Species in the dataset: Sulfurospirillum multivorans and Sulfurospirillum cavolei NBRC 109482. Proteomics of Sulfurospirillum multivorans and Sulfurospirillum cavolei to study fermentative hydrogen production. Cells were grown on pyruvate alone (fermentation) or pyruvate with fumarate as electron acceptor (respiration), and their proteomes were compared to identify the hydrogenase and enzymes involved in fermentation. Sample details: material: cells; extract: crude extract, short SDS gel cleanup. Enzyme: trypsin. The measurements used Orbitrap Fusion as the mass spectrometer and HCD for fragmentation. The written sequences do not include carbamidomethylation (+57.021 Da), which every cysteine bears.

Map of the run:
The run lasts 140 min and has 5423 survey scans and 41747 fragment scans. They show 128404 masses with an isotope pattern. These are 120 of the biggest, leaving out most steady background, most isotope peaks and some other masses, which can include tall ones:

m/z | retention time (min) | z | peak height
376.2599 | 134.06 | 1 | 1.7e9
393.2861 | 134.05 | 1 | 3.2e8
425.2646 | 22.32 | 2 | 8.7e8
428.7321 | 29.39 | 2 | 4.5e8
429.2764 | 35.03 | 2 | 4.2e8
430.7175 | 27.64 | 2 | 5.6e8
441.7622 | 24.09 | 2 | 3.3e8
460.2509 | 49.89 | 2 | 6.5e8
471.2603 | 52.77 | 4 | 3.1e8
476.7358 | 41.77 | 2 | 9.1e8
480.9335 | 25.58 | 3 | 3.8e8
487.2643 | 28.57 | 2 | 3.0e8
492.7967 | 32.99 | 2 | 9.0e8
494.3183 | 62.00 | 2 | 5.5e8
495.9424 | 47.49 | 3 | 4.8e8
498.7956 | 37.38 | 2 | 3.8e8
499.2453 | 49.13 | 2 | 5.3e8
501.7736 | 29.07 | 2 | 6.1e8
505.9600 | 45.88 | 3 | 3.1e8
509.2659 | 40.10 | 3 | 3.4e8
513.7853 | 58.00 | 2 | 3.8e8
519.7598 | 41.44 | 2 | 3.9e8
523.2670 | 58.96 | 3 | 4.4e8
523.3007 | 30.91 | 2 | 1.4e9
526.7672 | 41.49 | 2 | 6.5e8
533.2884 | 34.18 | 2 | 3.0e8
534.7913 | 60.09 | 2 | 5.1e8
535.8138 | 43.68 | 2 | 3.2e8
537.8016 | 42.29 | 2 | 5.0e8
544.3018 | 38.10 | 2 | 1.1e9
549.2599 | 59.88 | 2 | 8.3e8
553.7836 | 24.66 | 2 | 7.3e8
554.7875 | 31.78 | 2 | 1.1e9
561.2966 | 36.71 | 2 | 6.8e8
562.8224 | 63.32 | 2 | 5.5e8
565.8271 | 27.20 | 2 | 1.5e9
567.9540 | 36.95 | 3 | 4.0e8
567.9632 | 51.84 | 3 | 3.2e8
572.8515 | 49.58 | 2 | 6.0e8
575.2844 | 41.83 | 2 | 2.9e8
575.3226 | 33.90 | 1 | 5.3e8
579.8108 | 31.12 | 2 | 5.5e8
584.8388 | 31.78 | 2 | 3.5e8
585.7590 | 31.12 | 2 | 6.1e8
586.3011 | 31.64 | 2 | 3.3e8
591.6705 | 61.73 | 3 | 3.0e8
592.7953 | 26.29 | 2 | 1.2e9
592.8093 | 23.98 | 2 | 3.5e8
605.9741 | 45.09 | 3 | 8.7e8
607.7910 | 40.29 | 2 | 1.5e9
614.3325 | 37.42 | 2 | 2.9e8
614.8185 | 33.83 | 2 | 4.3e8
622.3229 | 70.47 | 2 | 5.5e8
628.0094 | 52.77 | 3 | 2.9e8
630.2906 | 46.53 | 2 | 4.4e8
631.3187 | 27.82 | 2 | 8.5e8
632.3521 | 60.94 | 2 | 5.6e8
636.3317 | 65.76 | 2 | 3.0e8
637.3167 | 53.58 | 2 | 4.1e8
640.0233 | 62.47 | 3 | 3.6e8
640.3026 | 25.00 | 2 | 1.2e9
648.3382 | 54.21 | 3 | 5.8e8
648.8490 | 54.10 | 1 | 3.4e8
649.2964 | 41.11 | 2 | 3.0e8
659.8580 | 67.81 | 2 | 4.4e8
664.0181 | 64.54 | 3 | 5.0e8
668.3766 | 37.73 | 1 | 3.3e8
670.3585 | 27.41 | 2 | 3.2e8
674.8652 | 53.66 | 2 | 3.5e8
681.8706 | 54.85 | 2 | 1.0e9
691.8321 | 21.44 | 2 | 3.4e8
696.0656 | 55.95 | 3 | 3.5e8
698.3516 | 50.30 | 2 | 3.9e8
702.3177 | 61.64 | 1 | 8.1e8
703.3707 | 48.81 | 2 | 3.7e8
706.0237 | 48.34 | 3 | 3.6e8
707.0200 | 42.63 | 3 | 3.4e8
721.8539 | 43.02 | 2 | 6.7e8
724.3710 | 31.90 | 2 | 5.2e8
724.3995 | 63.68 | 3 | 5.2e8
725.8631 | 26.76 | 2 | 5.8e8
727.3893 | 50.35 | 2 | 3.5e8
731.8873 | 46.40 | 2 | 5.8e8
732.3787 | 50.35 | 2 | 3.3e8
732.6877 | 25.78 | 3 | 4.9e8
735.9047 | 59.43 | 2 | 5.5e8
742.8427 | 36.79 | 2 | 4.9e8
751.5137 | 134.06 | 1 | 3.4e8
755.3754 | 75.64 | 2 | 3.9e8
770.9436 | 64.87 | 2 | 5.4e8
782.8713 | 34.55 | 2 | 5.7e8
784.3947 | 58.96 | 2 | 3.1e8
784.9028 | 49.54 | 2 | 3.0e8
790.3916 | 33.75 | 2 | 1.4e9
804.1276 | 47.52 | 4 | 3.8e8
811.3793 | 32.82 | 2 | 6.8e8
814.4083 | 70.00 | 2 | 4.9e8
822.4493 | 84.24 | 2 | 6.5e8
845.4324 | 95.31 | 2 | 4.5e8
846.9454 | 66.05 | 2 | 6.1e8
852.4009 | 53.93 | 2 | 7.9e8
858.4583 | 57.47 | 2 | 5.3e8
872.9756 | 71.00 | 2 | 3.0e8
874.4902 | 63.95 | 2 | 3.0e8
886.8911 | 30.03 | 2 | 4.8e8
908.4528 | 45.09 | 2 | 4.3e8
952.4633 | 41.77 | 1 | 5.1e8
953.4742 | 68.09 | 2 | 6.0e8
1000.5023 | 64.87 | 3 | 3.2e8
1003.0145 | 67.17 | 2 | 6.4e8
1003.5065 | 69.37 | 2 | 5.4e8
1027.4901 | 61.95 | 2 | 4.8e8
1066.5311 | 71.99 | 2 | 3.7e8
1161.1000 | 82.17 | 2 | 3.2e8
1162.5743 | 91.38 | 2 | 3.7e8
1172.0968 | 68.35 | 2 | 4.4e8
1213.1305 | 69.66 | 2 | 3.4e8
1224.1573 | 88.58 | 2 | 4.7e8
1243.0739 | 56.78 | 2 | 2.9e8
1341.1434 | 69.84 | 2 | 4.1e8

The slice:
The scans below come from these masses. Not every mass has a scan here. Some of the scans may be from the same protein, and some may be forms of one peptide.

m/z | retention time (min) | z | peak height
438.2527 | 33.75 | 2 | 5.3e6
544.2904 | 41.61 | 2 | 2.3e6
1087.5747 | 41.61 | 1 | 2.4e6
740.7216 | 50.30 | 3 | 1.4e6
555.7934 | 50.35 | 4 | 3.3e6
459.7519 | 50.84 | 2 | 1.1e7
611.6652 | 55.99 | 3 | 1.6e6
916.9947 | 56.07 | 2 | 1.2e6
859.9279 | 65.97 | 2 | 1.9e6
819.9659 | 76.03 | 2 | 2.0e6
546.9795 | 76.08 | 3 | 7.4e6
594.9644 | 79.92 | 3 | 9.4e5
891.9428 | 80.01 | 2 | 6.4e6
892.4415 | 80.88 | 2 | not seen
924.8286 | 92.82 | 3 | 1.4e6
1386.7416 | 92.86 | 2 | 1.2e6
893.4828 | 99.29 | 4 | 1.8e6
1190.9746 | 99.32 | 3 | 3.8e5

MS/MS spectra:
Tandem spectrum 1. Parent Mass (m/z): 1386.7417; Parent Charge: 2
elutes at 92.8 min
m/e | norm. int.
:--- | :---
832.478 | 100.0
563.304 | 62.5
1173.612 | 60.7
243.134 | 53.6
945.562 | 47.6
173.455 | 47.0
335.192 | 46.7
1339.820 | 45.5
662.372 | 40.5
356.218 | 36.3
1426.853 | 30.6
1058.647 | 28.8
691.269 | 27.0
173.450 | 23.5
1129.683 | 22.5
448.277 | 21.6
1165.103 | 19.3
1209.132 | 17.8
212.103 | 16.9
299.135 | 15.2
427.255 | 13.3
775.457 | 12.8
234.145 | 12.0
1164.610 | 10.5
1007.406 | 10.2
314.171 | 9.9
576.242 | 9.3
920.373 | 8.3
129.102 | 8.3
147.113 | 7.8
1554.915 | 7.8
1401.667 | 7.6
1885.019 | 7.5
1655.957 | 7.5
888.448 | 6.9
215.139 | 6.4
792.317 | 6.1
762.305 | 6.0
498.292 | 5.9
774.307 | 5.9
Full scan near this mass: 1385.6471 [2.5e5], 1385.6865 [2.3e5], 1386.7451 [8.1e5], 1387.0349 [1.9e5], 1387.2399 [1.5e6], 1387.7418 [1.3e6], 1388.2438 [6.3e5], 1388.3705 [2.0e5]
Rank 1: LEIAPNSYNDTQSPLALIGLVDITSK
Estimated confidence: high, 99%
Alternative assignments: -
Peak identities: 129.102 (y1-H2O), 147.113 (y1), 212.103 (PN internal), 215.139 (a2), 234.145 (y2), 243.134 (b2), 299.135 (PNS internal), 314.171 (EIA internal), 335.192 (y3), 356.218 (b3), 427.255 (b4), 448.277 (y4), 563.304 (y5), 576.242 (PNSYN internal), 662.372 (y6), 691.269 (PNSYND internal), 775.457 (y7), 832.478 (y8), 888.448 (b8), 945.562 (y9), 1058.647 (y10), 1129.683 (y11), 1164.610 (y22-H2O^2), 1165.103 (y22-NH3^2), 1173.612 (y22^2), 1209.132 (y23^2), 1339.820 (y13), 1426.853 (y14), 1554.915 (y15), 1655.957 (y16), 1885.019 (y18)

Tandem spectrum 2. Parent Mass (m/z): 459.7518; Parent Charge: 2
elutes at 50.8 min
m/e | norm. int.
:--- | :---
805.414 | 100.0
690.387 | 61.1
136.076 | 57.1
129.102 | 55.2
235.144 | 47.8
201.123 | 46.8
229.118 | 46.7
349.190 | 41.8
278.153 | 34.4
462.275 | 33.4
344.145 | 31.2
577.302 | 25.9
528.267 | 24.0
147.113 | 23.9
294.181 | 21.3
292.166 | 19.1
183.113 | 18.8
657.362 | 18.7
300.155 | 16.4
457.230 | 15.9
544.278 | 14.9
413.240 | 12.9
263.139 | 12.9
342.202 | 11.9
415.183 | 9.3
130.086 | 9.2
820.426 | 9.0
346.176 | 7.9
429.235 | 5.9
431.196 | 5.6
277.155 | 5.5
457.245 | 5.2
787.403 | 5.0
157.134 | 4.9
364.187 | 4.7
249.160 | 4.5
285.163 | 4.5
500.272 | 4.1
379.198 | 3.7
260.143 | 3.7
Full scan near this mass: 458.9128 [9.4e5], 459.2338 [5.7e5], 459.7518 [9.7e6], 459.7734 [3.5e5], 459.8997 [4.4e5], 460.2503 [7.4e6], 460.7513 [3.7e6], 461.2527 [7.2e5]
Rank 1: IDLDIAMK
Estimated confidence: high, 99%
Alternative assignments: -
Peak identities: 129.102 (y1-H2O), 130.086 (y1-NH3), 147.113 (y1), 201.123 (a2), 229.118 (b2), 260.143 (y2-H2O), 278.153 (y2), 300.155 (DIA internal), 342.202 (b3), 344.145 (DLD internal), 349.190 (y3), 413.240 (LDIA internal), 429.235 (a4), 431.196 (DIAM internal), 457.230 (b4), 462.275 (y4), 577.302 (y5), 690.387 (y6), 787.403 (y7-H2O), 805.414 (y7)
Likely interfering peptide: VYLSYKF, 2+, precursor 460.25. Ions: 263.139 (b2), 294.181 (y2), 457.245 (y3), 544.278 (y4), 657.362 (y5), 820.426 (y6)

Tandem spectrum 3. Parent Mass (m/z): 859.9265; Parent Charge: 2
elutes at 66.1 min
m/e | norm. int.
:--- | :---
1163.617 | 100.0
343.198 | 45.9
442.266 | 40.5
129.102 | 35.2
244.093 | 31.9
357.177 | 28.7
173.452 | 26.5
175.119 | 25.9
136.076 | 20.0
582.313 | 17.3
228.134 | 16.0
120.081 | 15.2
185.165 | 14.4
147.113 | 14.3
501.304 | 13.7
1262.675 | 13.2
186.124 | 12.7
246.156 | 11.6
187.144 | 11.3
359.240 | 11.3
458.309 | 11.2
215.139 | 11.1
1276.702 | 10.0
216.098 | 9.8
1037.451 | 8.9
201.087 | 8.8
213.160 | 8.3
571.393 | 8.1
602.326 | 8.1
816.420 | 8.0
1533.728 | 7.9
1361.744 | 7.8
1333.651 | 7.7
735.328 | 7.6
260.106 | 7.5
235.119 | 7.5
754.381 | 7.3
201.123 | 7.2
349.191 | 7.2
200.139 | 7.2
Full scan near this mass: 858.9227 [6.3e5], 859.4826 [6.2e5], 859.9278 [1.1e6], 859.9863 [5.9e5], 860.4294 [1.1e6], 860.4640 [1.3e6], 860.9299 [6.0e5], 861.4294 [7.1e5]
Rank 1: GKAEGDFFIYEIAMK
Estimated confidence: fairly high, 90%
Alternative assignments: -
Peak identities: 120.081 (immonium F), 129.102 (y1-H2O), 136.076 (immonium Y), 147.113 (y1), 186.124 (b2), 349.191 (y3), 754.381 (y6), 1333.651 (y11), 1533.728 (y13)
Likely interfering peptide: TIQVIPHIVDEIANR, 2+, precursor 859.48. Ions: 175.119 (y1), 215.139 (b2), 343.198 (b3), 442.266 (b4), 602.326 (y5), 816.420 (y7), 1163.617 (y10), 1276.702 (y11)

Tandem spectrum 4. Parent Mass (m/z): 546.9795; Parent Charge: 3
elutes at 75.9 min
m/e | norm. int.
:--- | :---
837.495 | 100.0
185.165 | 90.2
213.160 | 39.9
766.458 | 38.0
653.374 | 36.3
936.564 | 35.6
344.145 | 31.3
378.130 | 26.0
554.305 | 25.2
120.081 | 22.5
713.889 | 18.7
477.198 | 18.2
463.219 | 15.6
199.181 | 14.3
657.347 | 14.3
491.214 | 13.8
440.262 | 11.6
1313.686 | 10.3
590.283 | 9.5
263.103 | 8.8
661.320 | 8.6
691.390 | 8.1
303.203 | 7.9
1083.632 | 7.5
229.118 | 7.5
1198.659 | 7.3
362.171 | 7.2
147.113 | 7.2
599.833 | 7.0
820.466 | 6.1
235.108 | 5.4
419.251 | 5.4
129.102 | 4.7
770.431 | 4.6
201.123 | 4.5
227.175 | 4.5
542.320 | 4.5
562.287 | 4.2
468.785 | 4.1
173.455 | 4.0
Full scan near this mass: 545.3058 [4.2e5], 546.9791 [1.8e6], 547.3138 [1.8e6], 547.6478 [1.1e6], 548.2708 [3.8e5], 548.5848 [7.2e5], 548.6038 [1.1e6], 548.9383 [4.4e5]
Rank 1: VLIDDFVALVNHGVK
Estimated confidence: high, 99%
Alternative assignments: -
Peak identities: 120.081 (immonium F), 129.102 (y1-H2O), 147.113 (y1), 185.165 (a2), 199.181 (LI-CO internal), 201.123 (ID-CO internal), 213.160 (b2), 227.175 (LI internal), 229.118 (ID internal), 235.108 (DF-CO internal), 263.103 (DF internal), 303.203 (y3), 344.145 (IDD internal), 362.171 (DFV internal), 378.130 (DDF internal), 419.251 (y8^2), 440.262 (y4), 468.785 (y9^2), 477.198 (DDFV internal), 491.214 (IDDF internal), 542.320 (y10^2), 554.305 (y5), 599.833 (y11^2), 653.374 (y6), 657.347 (y12^2), 713.889 (y13^2), 766.458 (y7), 770.431 (y14^2), 820.466 (y8-NH3), 837.495 (y8), 936.564 (y9), 1083.632 (y10), 1198.659 (y11), 1313.686 (y12)

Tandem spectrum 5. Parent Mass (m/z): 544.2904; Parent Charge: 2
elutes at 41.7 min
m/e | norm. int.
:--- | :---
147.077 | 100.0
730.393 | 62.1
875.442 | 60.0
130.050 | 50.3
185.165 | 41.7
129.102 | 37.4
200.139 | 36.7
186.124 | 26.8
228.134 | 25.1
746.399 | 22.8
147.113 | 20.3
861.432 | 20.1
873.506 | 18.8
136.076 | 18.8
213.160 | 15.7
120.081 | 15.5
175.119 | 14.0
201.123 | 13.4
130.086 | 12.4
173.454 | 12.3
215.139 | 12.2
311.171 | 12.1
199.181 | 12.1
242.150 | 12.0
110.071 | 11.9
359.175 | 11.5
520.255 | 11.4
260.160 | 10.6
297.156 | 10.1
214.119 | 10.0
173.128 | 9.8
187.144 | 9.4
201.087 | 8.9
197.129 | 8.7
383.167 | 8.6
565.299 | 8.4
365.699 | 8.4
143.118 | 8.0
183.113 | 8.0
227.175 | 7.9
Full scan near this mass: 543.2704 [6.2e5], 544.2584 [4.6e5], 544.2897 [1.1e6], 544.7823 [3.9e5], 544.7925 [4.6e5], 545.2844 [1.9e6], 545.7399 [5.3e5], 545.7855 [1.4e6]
Rank 1: GAISVNGQTIQ
Estimated confidence: fairly high, 90%
Alternative assignments: -
Peak identities: 130.050 (y1-NH3), 147.077 (y1), 242.150 (b3), 260.160 (y2), 311.171 (b4-H2O)
Likely interfering peptide: NLMPIGGQMK, 2+, precursor 544.78. Ions: 147.113 (y1), 228.134 (b2), 359.175 (b3), 520.255 (y5), 730.393 (y7), 861.432 (y8)

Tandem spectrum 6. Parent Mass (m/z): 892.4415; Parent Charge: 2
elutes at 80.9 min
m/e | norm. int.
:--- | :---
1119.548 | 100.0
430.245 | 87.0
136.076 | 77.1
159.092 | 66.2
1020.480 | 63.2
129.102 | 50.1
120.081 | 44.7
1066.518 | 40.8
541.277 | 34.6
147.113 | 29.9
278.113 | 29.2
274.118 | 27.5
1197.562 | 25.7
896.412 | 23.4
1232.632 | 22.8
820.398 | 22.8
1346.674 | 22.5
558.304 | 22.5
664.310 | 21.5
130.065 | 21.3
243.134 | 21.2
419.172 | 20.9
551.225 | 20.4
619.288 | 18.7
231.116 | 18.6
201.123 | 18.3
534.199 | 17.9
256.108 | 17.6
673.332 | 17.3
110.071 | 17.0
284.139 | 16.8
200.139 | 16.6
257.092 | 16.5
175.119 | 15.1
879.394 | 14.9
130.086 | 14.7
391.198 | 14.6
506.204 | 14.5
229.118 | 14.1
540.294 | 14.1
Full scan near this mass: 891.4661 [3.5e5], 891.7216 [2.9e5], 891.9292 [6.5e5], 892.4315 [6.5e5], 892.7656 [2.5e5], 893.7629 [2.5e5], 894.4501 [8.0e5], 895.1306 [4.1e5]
Rank 1: VMLELMGLTSAEDFAR via the M+1 peak
Estimated confidence: medium, 75%
Alternative assignments: -
Peak identities: 120.081 (immonium F), 175.119 (y1), 231.116 (b2), 619.288 (y5-H2O), 879.394 (y8-NH3), 896.412 (y8), 1066.518 (y10), 1197.562 (y11)

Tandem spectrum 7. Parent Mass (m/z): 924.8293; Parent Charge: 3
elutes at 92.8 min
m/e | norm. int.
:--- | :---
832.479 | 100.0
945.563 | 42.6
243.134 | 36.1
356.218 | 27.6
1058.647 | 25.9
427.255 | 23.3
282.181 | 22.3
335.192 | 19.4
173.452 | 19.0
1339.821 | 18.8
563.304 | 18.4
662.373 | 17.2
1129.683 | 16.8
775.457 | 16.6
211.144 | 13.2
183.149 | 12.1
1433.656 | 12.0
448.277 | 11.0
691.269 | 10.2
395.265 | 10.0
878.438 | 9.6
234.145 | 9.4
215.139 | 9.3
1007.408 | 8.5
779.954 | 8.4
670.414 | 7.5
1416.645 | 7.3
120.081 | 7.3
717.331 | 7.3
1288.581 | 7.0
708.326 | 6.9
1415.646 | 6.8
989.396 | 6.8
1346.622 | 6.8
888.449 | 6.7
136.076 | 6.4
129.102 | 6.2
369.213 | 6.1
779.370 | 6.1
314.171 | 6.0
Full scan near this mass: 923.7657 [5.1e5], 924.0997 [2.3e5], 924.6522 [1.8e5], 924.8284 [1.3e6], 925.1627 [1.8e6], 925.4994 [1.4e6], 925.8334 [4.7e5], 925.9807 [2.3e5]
Same neutral mass as scan 1, at another charge and at about the same time. Shared peaks include scan 1's y5, y6, y7, y8, y9, y10, y11 and y13.
Rank 1: LEIAPNSYNDTQSPLALIGLVDITSK
Estimated confidence: high, 99%
Alternative assignments: -
Peak identities: 129.102 (y1-H2O), 136.076 (immonium Y), 183.149 (PL-CO internal), 211.144 (PL internal), 215.139 (a2), 234.145 (y2), 243.134 (b2), 282.181 (IAP internal), 314.171 (EIA internal), 335.192 (y3), 356.218 (b3), 369.213 (SPLA internal), 395.265 (PLAL internal), 427.255 (b4), 448.277 (y4), 563.304 (y5), 662.373 (y6), 670.414 (y13^2), 691.269 (PNSYND internal), 775.457 (y7), 832.479 (y8), 888.449 (b8), 945.563 (y9), 1058.647 (y10), 1129.683 (y11), 1339.821 (y13), 1346.622 (b12), 1415.646 (b13-H2O), 1416.645 (b13-H2O isotope), 1433.656 (b13)

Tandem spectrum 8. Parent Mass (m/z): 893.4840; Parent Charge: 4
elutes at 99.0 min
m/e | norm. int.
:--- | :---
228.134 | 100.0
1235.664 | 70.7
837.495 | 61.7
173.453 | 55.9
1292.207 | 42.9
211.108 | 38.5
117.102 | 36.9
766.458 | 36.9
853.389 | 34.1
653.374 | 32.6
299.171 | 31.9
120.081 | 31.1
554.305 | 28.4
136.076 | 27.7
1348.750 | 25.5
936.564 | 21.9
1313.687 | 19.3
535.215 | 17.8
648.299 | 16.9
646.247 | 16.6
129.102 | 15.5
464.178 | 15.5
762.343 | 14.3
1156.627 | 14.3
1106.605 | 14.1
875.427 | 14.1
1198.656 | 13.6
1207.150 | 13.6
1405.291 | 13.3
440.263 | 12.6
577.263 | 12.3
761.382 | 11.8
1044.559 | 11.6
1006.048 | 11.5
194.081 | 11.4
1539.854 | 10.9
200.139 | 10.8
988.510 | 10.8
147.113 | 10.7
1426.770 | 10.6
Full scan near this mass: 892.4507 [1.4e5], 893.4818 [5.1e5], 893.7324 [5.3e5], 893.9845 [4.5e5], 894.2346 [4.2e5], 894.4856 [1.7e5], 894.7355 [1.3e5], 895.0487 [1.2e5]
Against scan 4, this peptide measures about 1931.99 Da heavier. Shared peaks include scan 4's y4, y5, y6, y7, y8, y9, y11 and y12.
Rank 1: VQADYNALLLGTTTVEDKVLIDDFVALVNHGVK
Estimated confidence: high, 99%
Alternative assignments: -
Peak identities: 120.081 (immonium F), 129.102 (y1-H2O), 136.076 (immonium Y), 147.113 (y1), 200.139 (a2), 211.108 (b2-NH3), 228.134 (b2), 299.171 (b3), 440.263 (y4), 464.178 (ADYN internal), 554.305 (y5), 577.263 (b5), 653.374 (y6), 762.343 (b7), 766.458 (y7), 837.495 (y8), 875.427 (b8), 936.564 (y9), 988.510 (b9), 1006.048 (y18^2), 1156.627 (y21^2), 1198.656 (y11), 1207.150 (y22^2), 1235.664 (y23^2), 1292.207 (y24^2), 1313.687 (y12), 1348.750 (y25^2), 1405.291 (y26^2), 1426.770 (y13), 1539.854 (y14)

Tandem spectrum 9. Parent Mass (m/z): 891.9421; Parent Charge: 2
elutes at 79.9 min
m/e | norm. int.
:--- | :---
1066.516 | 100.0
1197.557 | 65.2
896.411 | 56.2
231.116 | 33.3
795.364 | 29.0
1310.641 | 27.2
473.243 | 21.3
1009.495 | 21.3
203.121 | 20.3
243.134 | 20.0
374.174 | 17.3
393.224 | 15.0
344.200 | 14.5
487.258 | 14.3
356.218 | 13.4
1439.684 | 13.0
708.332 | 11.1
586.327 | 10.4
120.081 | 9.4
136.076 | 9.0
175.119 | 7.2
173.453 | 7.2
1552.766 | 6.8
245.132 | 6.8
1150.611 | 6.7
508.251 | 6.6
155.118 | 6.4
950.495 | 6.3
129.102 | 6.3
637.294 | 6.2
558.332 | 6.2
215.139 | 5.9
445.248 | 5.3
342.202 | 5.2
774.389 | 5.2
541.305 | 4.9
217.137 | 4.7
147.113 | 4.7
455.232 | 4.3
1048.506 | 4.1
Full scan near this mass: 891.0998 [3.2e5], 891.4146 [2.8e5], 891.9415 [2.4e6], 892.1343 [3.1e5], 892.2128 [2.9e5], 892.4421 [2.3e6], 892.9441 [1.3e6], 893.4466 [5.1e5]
Rank 1: VMLELMGLTSAEDFAR
Estimated confidence: high, 99%
Alternative assignments: -
Peak identities: 120.081 (immonium F), 175.119 (y1), 203.121 (a2), 215.139 (LT internal), 217.137 (ML-CO internal), 231.116 (b2), 243.134 (LE internal), 245.132 (ML internal), 344.200 (b3), 356.218 (LEL internal), 374.174 (MLE internal), 393.224 (y3), 445.248 (a4), 455.232 (b4-H2O), 473.243 (b4), 487.258 (MLEL internal), 508.251 (y4), 558.332 (a5), 586.327 (b5), 637.294 (y5), 708.332 (y6), 774.389 (b7), 795.364 (y7), 896.411 (y8), 1009.495 (y9), 1048.506 (y10-H2O), 1066.516 (y10), 1197.557 (y11), 1310.641 (y12), 1439.684 (y13), 1552.766 (y14)

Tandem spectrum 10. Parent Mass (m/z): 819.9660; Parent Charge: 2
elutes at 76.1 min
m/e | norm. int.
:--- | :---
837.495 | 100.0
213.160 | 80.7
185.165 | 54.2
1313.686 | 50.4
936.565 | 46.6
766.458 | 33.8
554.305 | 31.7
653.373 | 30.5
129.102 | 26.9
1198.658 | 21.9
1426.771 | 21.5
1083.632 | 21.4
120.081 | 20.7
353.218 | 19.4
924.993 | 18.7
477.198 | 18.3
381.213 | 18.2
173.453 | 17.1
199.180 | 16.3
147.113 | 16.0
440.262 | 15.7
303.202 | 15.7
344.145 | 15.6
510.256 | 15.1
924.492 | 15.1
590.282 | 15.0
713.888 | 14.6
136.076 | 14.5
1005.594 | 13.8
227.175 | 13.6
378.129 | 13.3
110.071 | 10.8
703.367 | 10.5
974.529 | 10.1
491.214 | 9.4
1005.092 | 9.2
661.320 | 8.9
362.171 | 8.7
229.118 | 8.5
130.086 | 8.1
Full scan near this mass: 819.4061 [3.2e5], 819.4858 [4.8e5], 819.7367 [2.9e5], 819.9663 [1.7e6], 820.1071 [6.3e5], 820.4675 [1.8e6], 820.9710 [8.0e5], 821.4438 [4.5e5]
Same neutral mass as scan 4, at another charge and at about the same time. The peaks in common include that scan's y6, y7, y8, y9, y10, y11, y12 and y13^2.
Rank 1: VLIDDFVALVNHGVK
Estimated confidence: high, 99%
Alternative assignments: -
Peak identities: 110.071 (immonium H), 120.081 (immonium F), 129.102 (y1-H2O), 130.086 (y1-NH3), 147.113 (y1), 185.165 (a2), 199.180 (LI-CO internal), 213.160 (b2), 227.175 (LI internal), 229.118 (ID internal), 303.202 (y3), 344.145 (IDD internal), 362.171 (DFV internal), 378.129 (DDF internal), 440.262 (y4), 477.198 (DDFV internal), 491.214 (IDDF internal), 554.305 (y5), 653.373 (y6), 703.367 (b6), 713.888 (y13^2), 766.458 (y7), 837.495 (y8), 936.565 (y9), 1083.632 (y10), 1198.658 (y11), 1313.686 (y12), 1426.771 (y13)

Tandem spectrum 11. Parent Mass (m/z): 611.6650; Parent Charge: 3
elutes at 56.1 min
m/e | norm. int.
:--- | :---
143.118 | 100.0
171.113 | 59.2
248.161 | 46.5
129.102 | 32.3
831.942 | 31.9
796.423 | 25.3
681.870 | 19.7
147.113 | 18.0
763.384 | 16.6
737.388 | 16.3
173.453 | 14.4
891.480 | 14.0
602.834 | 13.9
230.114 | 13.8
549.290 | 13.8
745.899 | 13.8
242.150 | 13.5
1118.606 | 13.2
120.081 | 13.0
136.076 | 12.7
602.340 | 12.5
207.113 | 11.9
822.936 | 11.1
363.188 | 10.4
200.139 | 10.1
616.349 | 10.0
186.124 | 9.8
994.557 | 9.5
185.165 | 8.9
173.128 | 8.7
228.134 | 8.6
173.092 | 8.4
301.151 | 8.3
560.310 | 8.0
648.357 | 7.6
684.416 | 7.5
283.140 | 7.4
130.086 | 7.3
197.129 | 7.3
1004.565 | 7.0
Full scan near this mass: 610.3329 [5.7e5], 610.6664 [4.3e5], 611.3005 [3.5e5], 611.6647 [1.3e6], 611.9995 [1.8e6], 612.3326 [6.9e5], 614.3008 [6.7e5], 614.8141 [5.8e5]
Rank 1: GLATQMLNLKDVSVDTK
Estimated confidence: high, 99%
Alternative assignments: -
Peak identities: 129.102 (y1-H2O), 130.086 (y1-NH3), 143.118 (a2), 147.113 (y1), 171.113 (b2), 173.092 (y3-H2O^2), 200.139 (LN-CO internal), 228.134 (LN internal), 230.114 (TQ internal), 242.150 (b3), 248.161 (y2), 283.140 (ATQ-H2O internal), 301.151 (ATQ internal), 363.188 (y3), 549.290 (y5), 616.349 (y11^2), 648.357 (y6), 681.870 (y12^2), 737.388 (y13-NH3^2), 745.899 (y13^2), 763.384 (y7), 796.423 (y14^2), 822.936 (y15-H2O^2), 831.942 (y15^2), 891.480 (y8), 1004.565 (y9), 1118.606 (y10)

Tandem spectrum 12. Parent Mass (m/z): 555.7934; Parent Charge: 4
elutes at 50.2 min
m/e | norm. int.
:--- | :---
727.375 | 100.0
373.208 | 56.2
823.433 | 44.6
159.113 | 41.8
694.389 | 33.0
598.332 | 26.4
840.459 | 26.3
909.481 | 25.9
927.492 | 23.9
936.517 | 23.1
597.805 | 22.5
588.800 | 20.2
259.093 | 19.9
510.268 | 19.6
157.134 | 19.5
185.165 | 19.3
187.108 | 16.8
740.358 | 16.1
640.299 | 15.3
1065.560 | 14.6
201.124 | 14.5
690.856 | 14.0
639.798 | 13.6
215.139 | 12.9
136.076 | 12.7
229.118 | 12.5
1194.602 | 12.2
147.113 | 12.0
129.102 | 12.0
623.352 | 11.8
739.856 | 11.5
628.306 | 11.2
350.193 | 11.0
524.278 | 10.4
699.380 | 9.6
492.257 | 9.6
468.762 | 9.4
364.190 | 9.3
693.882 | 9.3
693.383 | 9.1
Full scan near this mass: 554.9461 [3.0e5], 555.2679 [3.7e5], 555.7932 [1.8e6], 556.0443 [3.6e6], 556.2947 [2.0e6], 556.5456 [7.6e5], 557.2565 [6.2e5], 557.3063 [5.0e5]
Rank 1: VIRNDELSVEEIEALHPEK
Estimated confidence: high, 99%
Alternative assignments: -
Peak identities: 129.102 (y1-H2O), 147.113 (y1), 185.165 (a2), 187.108 (y3^2), 201.124 (LS internal), 229.118 (VE internal), 259.093 (EE internal), 364.190 (b6^2), 373.208 (y3), 468.762 (y8^2), 492.257 (y4-H2O), 510.268 (y4), 524.278 (y9-H2O^2), 588.800 (y10-H2O^2), 597.805 (y10^2), 598.332 (b5), 623.352 (y5), 690.856 (y12^2), 694.389 (y6), 699.380 (a6), 727.375 (b6), 823.433 (y7), 840.459 (b7), 909.481 (b8-H2O), 927.492 (b8), 936.517 (y8), 1065.560 (y9), 1194.602 (y10)

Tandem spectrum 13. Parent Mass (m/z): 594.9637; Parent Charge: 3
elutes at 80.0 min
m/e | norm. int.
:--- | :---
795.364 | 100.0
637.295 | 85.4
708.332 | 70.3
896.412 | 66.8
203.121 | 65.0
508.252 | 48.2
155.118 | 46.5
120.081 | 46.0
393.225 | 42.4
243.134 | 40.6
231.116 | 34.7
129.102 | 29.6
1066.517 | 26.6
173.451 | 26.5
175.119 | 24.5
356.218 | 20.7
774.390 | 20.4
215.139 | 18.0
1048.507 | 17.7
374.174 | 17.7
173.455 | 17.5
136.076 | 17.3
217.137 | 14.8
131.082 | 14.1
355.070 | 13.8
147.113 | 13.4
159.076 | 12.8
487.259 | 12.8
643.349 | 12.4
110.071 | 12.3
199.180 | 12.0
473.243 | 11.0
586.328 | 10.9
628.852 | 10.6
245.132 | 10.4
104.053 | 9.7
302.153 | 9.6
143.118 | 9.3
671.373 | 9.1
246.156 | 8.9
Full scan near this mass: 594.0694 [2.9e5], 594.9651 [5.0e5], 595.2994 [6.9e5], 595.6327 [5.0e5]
The same neutral mass as scan 9, in a different charge state and at about the same time. Recurring here: scan 9's y1, y3, y4, y5, y6, y7, y8 and y10.
Rank 1: VMLELMGLTSAEDFAR
Estimated confidence: high, 99%
Alternative assignments: -
Peak identities: 104.053 (immonium M), 120.081 (immonium F), 131.082 (SA-CO internal), 159.076 (SA internal), 175.119 (y1), 203.121 (a2), 215.139 (LT internal), 217.137 (ML-CO internal), 231.116 (b2), 243.134 (LE internal), 245.132 (ML internal), 246.156 (y2), 302.153 (LMG internal), 356.218 (LEL internal), 374.174 (MLE internal), 393.225 (y3), 473.243 (b4), 487.259 (MLEL internal), 508.252 (y4), 586.328 (b5), 637.295 (y5), 708.332 (y6), 774.390 (b7), 795.364 (y7), 896.412 (y8), 1048.507 (y10-H2O), 1066.517 (y10)

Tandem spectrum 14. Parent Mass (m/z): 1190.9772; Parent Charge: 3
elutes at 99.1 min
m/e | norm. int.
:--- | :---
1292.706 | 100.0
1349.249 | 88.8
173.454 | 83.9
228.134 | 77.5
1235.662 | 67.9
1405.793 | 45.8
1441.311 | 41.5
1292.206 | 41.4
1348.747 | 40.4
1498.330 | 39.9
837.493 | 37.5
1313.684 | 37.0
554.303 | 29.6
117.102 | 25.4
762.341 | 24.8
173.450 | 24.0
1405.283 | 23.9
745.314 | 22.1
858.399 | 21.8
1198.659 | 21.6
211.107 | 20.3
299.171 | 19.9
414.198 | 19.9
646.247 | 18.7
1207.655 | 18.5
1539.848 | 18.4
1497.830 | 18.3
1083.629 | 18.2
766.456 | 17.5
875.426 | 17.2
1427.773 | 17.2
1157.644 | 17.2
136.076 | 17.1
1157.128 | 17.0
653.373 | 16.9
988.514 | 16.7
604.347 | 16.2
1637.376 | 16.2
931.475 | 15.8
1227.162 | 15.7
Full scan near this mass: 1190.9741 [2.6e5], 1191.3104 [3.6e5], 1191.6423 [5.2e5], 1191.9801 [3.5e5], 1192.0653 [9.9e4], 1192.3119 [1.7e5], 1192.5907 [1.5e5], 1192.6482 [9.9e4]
The same neutral mass as scan 8, in a different charge state and at about the same time. The peaks in common include that scan's y8, y11, y12, y14, y23^2, y24^2, y25^2 and y26^2.
Rank 1: VQADYNALLLGTTTVEDKVLIDDFVALVNHGVK
Estimated confidence: high, 99%
Alternative assignments: -
Peak identities: 136.076 (immonium Y), 211.107 (b2-NH3), 228.134 (b2), 299.171 (b3), 414.198 (b4), 554.303 (y5), 653.373 (y6), 745.314 (b7-NH3), 762.341 (b7), 766.456 (y7), 837.493 (y8), 858.399 (b8-NH3), 875.426 (b8), 988.514 (b9), 1083.629 (y10), 1198.659 (y11), 1235.662 (y23^2), 1292.206 (y24^2), 1292.706 (y24^2 isotope), 1313.684 (y12), 1348.747 (y25^2), 1349.249 (y25^2 isotope), 1405.283 (y26^2), 1405.793 (y26^2 isotope), 1497.830 (y28^2), 1498.330 (y28^2 isotope), 1539.848 (y14)

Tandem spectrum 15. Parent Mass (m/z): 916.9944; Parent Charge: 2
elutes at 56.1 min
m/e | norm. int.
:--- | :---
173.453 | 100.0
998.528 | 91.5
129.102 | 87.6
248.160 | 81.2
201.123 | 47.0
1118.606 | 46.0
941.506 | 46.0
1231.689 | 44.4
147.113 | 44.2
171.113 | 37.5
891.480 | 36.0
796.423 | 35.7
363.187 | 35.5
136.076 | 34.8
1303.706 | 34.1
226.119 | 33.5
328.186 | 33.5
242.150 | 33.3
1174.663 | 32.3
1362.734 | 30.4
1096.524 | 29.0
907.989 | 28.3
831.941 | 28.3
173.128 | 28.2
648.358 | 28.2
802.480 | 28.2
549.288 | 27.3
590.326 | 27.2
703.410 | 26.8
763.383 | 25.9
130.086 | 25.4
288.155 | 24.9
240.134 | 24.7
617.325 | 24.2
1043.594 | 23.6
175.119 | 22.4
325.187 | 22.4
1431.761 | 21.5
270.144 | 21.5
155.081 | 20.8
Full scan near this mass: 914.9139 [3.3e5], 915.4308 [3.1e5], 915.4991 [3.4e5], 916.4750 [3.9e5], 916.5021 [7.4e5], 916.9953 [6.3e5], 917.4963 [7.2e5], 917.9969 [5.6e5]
Same neutral mass as scan 11, in a different charge state and at about the same time. The peaks in common include that scan's y3, y5, y6, y7, y8, y10, y14^2 and y15^2.
Rank 1: GLATQMLNLKDVSVDTK
Estimated confidence: high, 99%
Alternative assignments: -
Peak identities: 129.102 (y1-H2O), 130.086 (y1-NH3), 147.113 (y1), 171.113 (b2), 242.150 (b3), 248.160 (y2), 325.187 (b4-H2O), 363.187 (y3), 549.288 (y5), 648.358 (y6), 763.383 (y7), 796.423 (y14^2), 831.941 (y15^2), 891.480 (y8), 907.989 (precursor-H2O^2), 1118.606 (y10), 1231.689 (y11), 1362.734 (y12)

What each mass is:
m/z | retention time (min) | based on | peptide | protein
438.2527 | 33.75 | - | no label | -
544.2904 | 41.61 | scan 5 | GAISVNGQTIQ | DUF945 domain-containing protein (A0AA86AJI4)
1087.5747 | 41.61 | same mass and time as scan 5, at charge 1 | GAISVNGQTIQ | DUF945 domain-containing protein (A0AA86AJI4)
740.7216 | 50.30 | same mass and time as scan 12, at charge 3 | VIRNDELSVEEIEALHPEK | Anthranilate synthase component II (A0AA86E065)
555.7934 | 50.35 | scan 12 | VIRNDELSVEEIEALHPEK | Anthranilate synthase component II (A0AA86E065)
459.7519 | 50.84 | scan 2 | IDLDIAMK | DUF945 domain-containing protein (A0AA86AJI4)
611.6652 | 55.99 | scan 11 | GLATQMLNLKDVSVDTK | DUF945 domain-containing protein (A0AA86AJI4)
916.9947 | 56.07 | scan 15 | GLATQMLNLKDVSVDTK | DUF945 domain-containing protein (A0AA86AJI4)
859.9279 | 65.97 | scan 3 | GKAEGDFFIYEIAMK | DUF945 domain-containing protein (A0AA86AJI4)
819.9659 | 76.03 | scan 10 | VLIDDFVALVNHGVK | DUF945 domain-containing protein (A0AA86AJI4)
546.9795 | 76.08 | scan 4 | VLIDDFVALVNHGVK | DUF945 domain-containing protein (A0AA86AJI4)
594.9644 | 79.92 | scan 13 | VMLELMGLTSAEDFAR | DUF945 domain-containing protein (A0AA86AJI4)
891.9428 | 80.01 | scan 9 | VMLELMGLTSAEDFAR | DUF945 domain-containing protein (A0AA86AJI4)
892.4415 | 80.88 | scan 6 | VMLELMGLTSAEDFAR via the M+1 peak (uncertain) | DUF945 domain-containing protein (A0AA86AJI4), if the peptide is right
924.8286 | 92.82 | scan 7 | LEIAPNSYNDTQSPLALIGLVDITSK | DUF945 domain-containing protein (A0AA86AJI4)
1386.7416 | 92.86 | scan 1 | LEIAPNSYNDTQSPLALIGLVDITSK | DUF945 domain-containing protein (A0AA86AJI4)
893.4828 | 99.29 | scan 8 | VQADYNALLLGTTTVEDKVLIDDFVALVNHGVK | DUF945 domain-containing protein (A0AA86AJI4)
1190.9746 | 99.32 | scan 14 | VQADYNALLLGTTTVEDKVLIDDFVALVNHGVK | DUF945 domain-containing protein (A0AA86AJI4)

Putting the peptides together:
- Scans 1, 2, 3, 4, 5, 7, 8, 9, 10, 11, 13, 14 and 15: 8 peptides of DUF945 domain-containing protein (SMUL_0595, A0AA86AJI4). These scans cover residues 330-413, 422-452 and 454-464 of its 464 residues. Scan 6 may belong here too.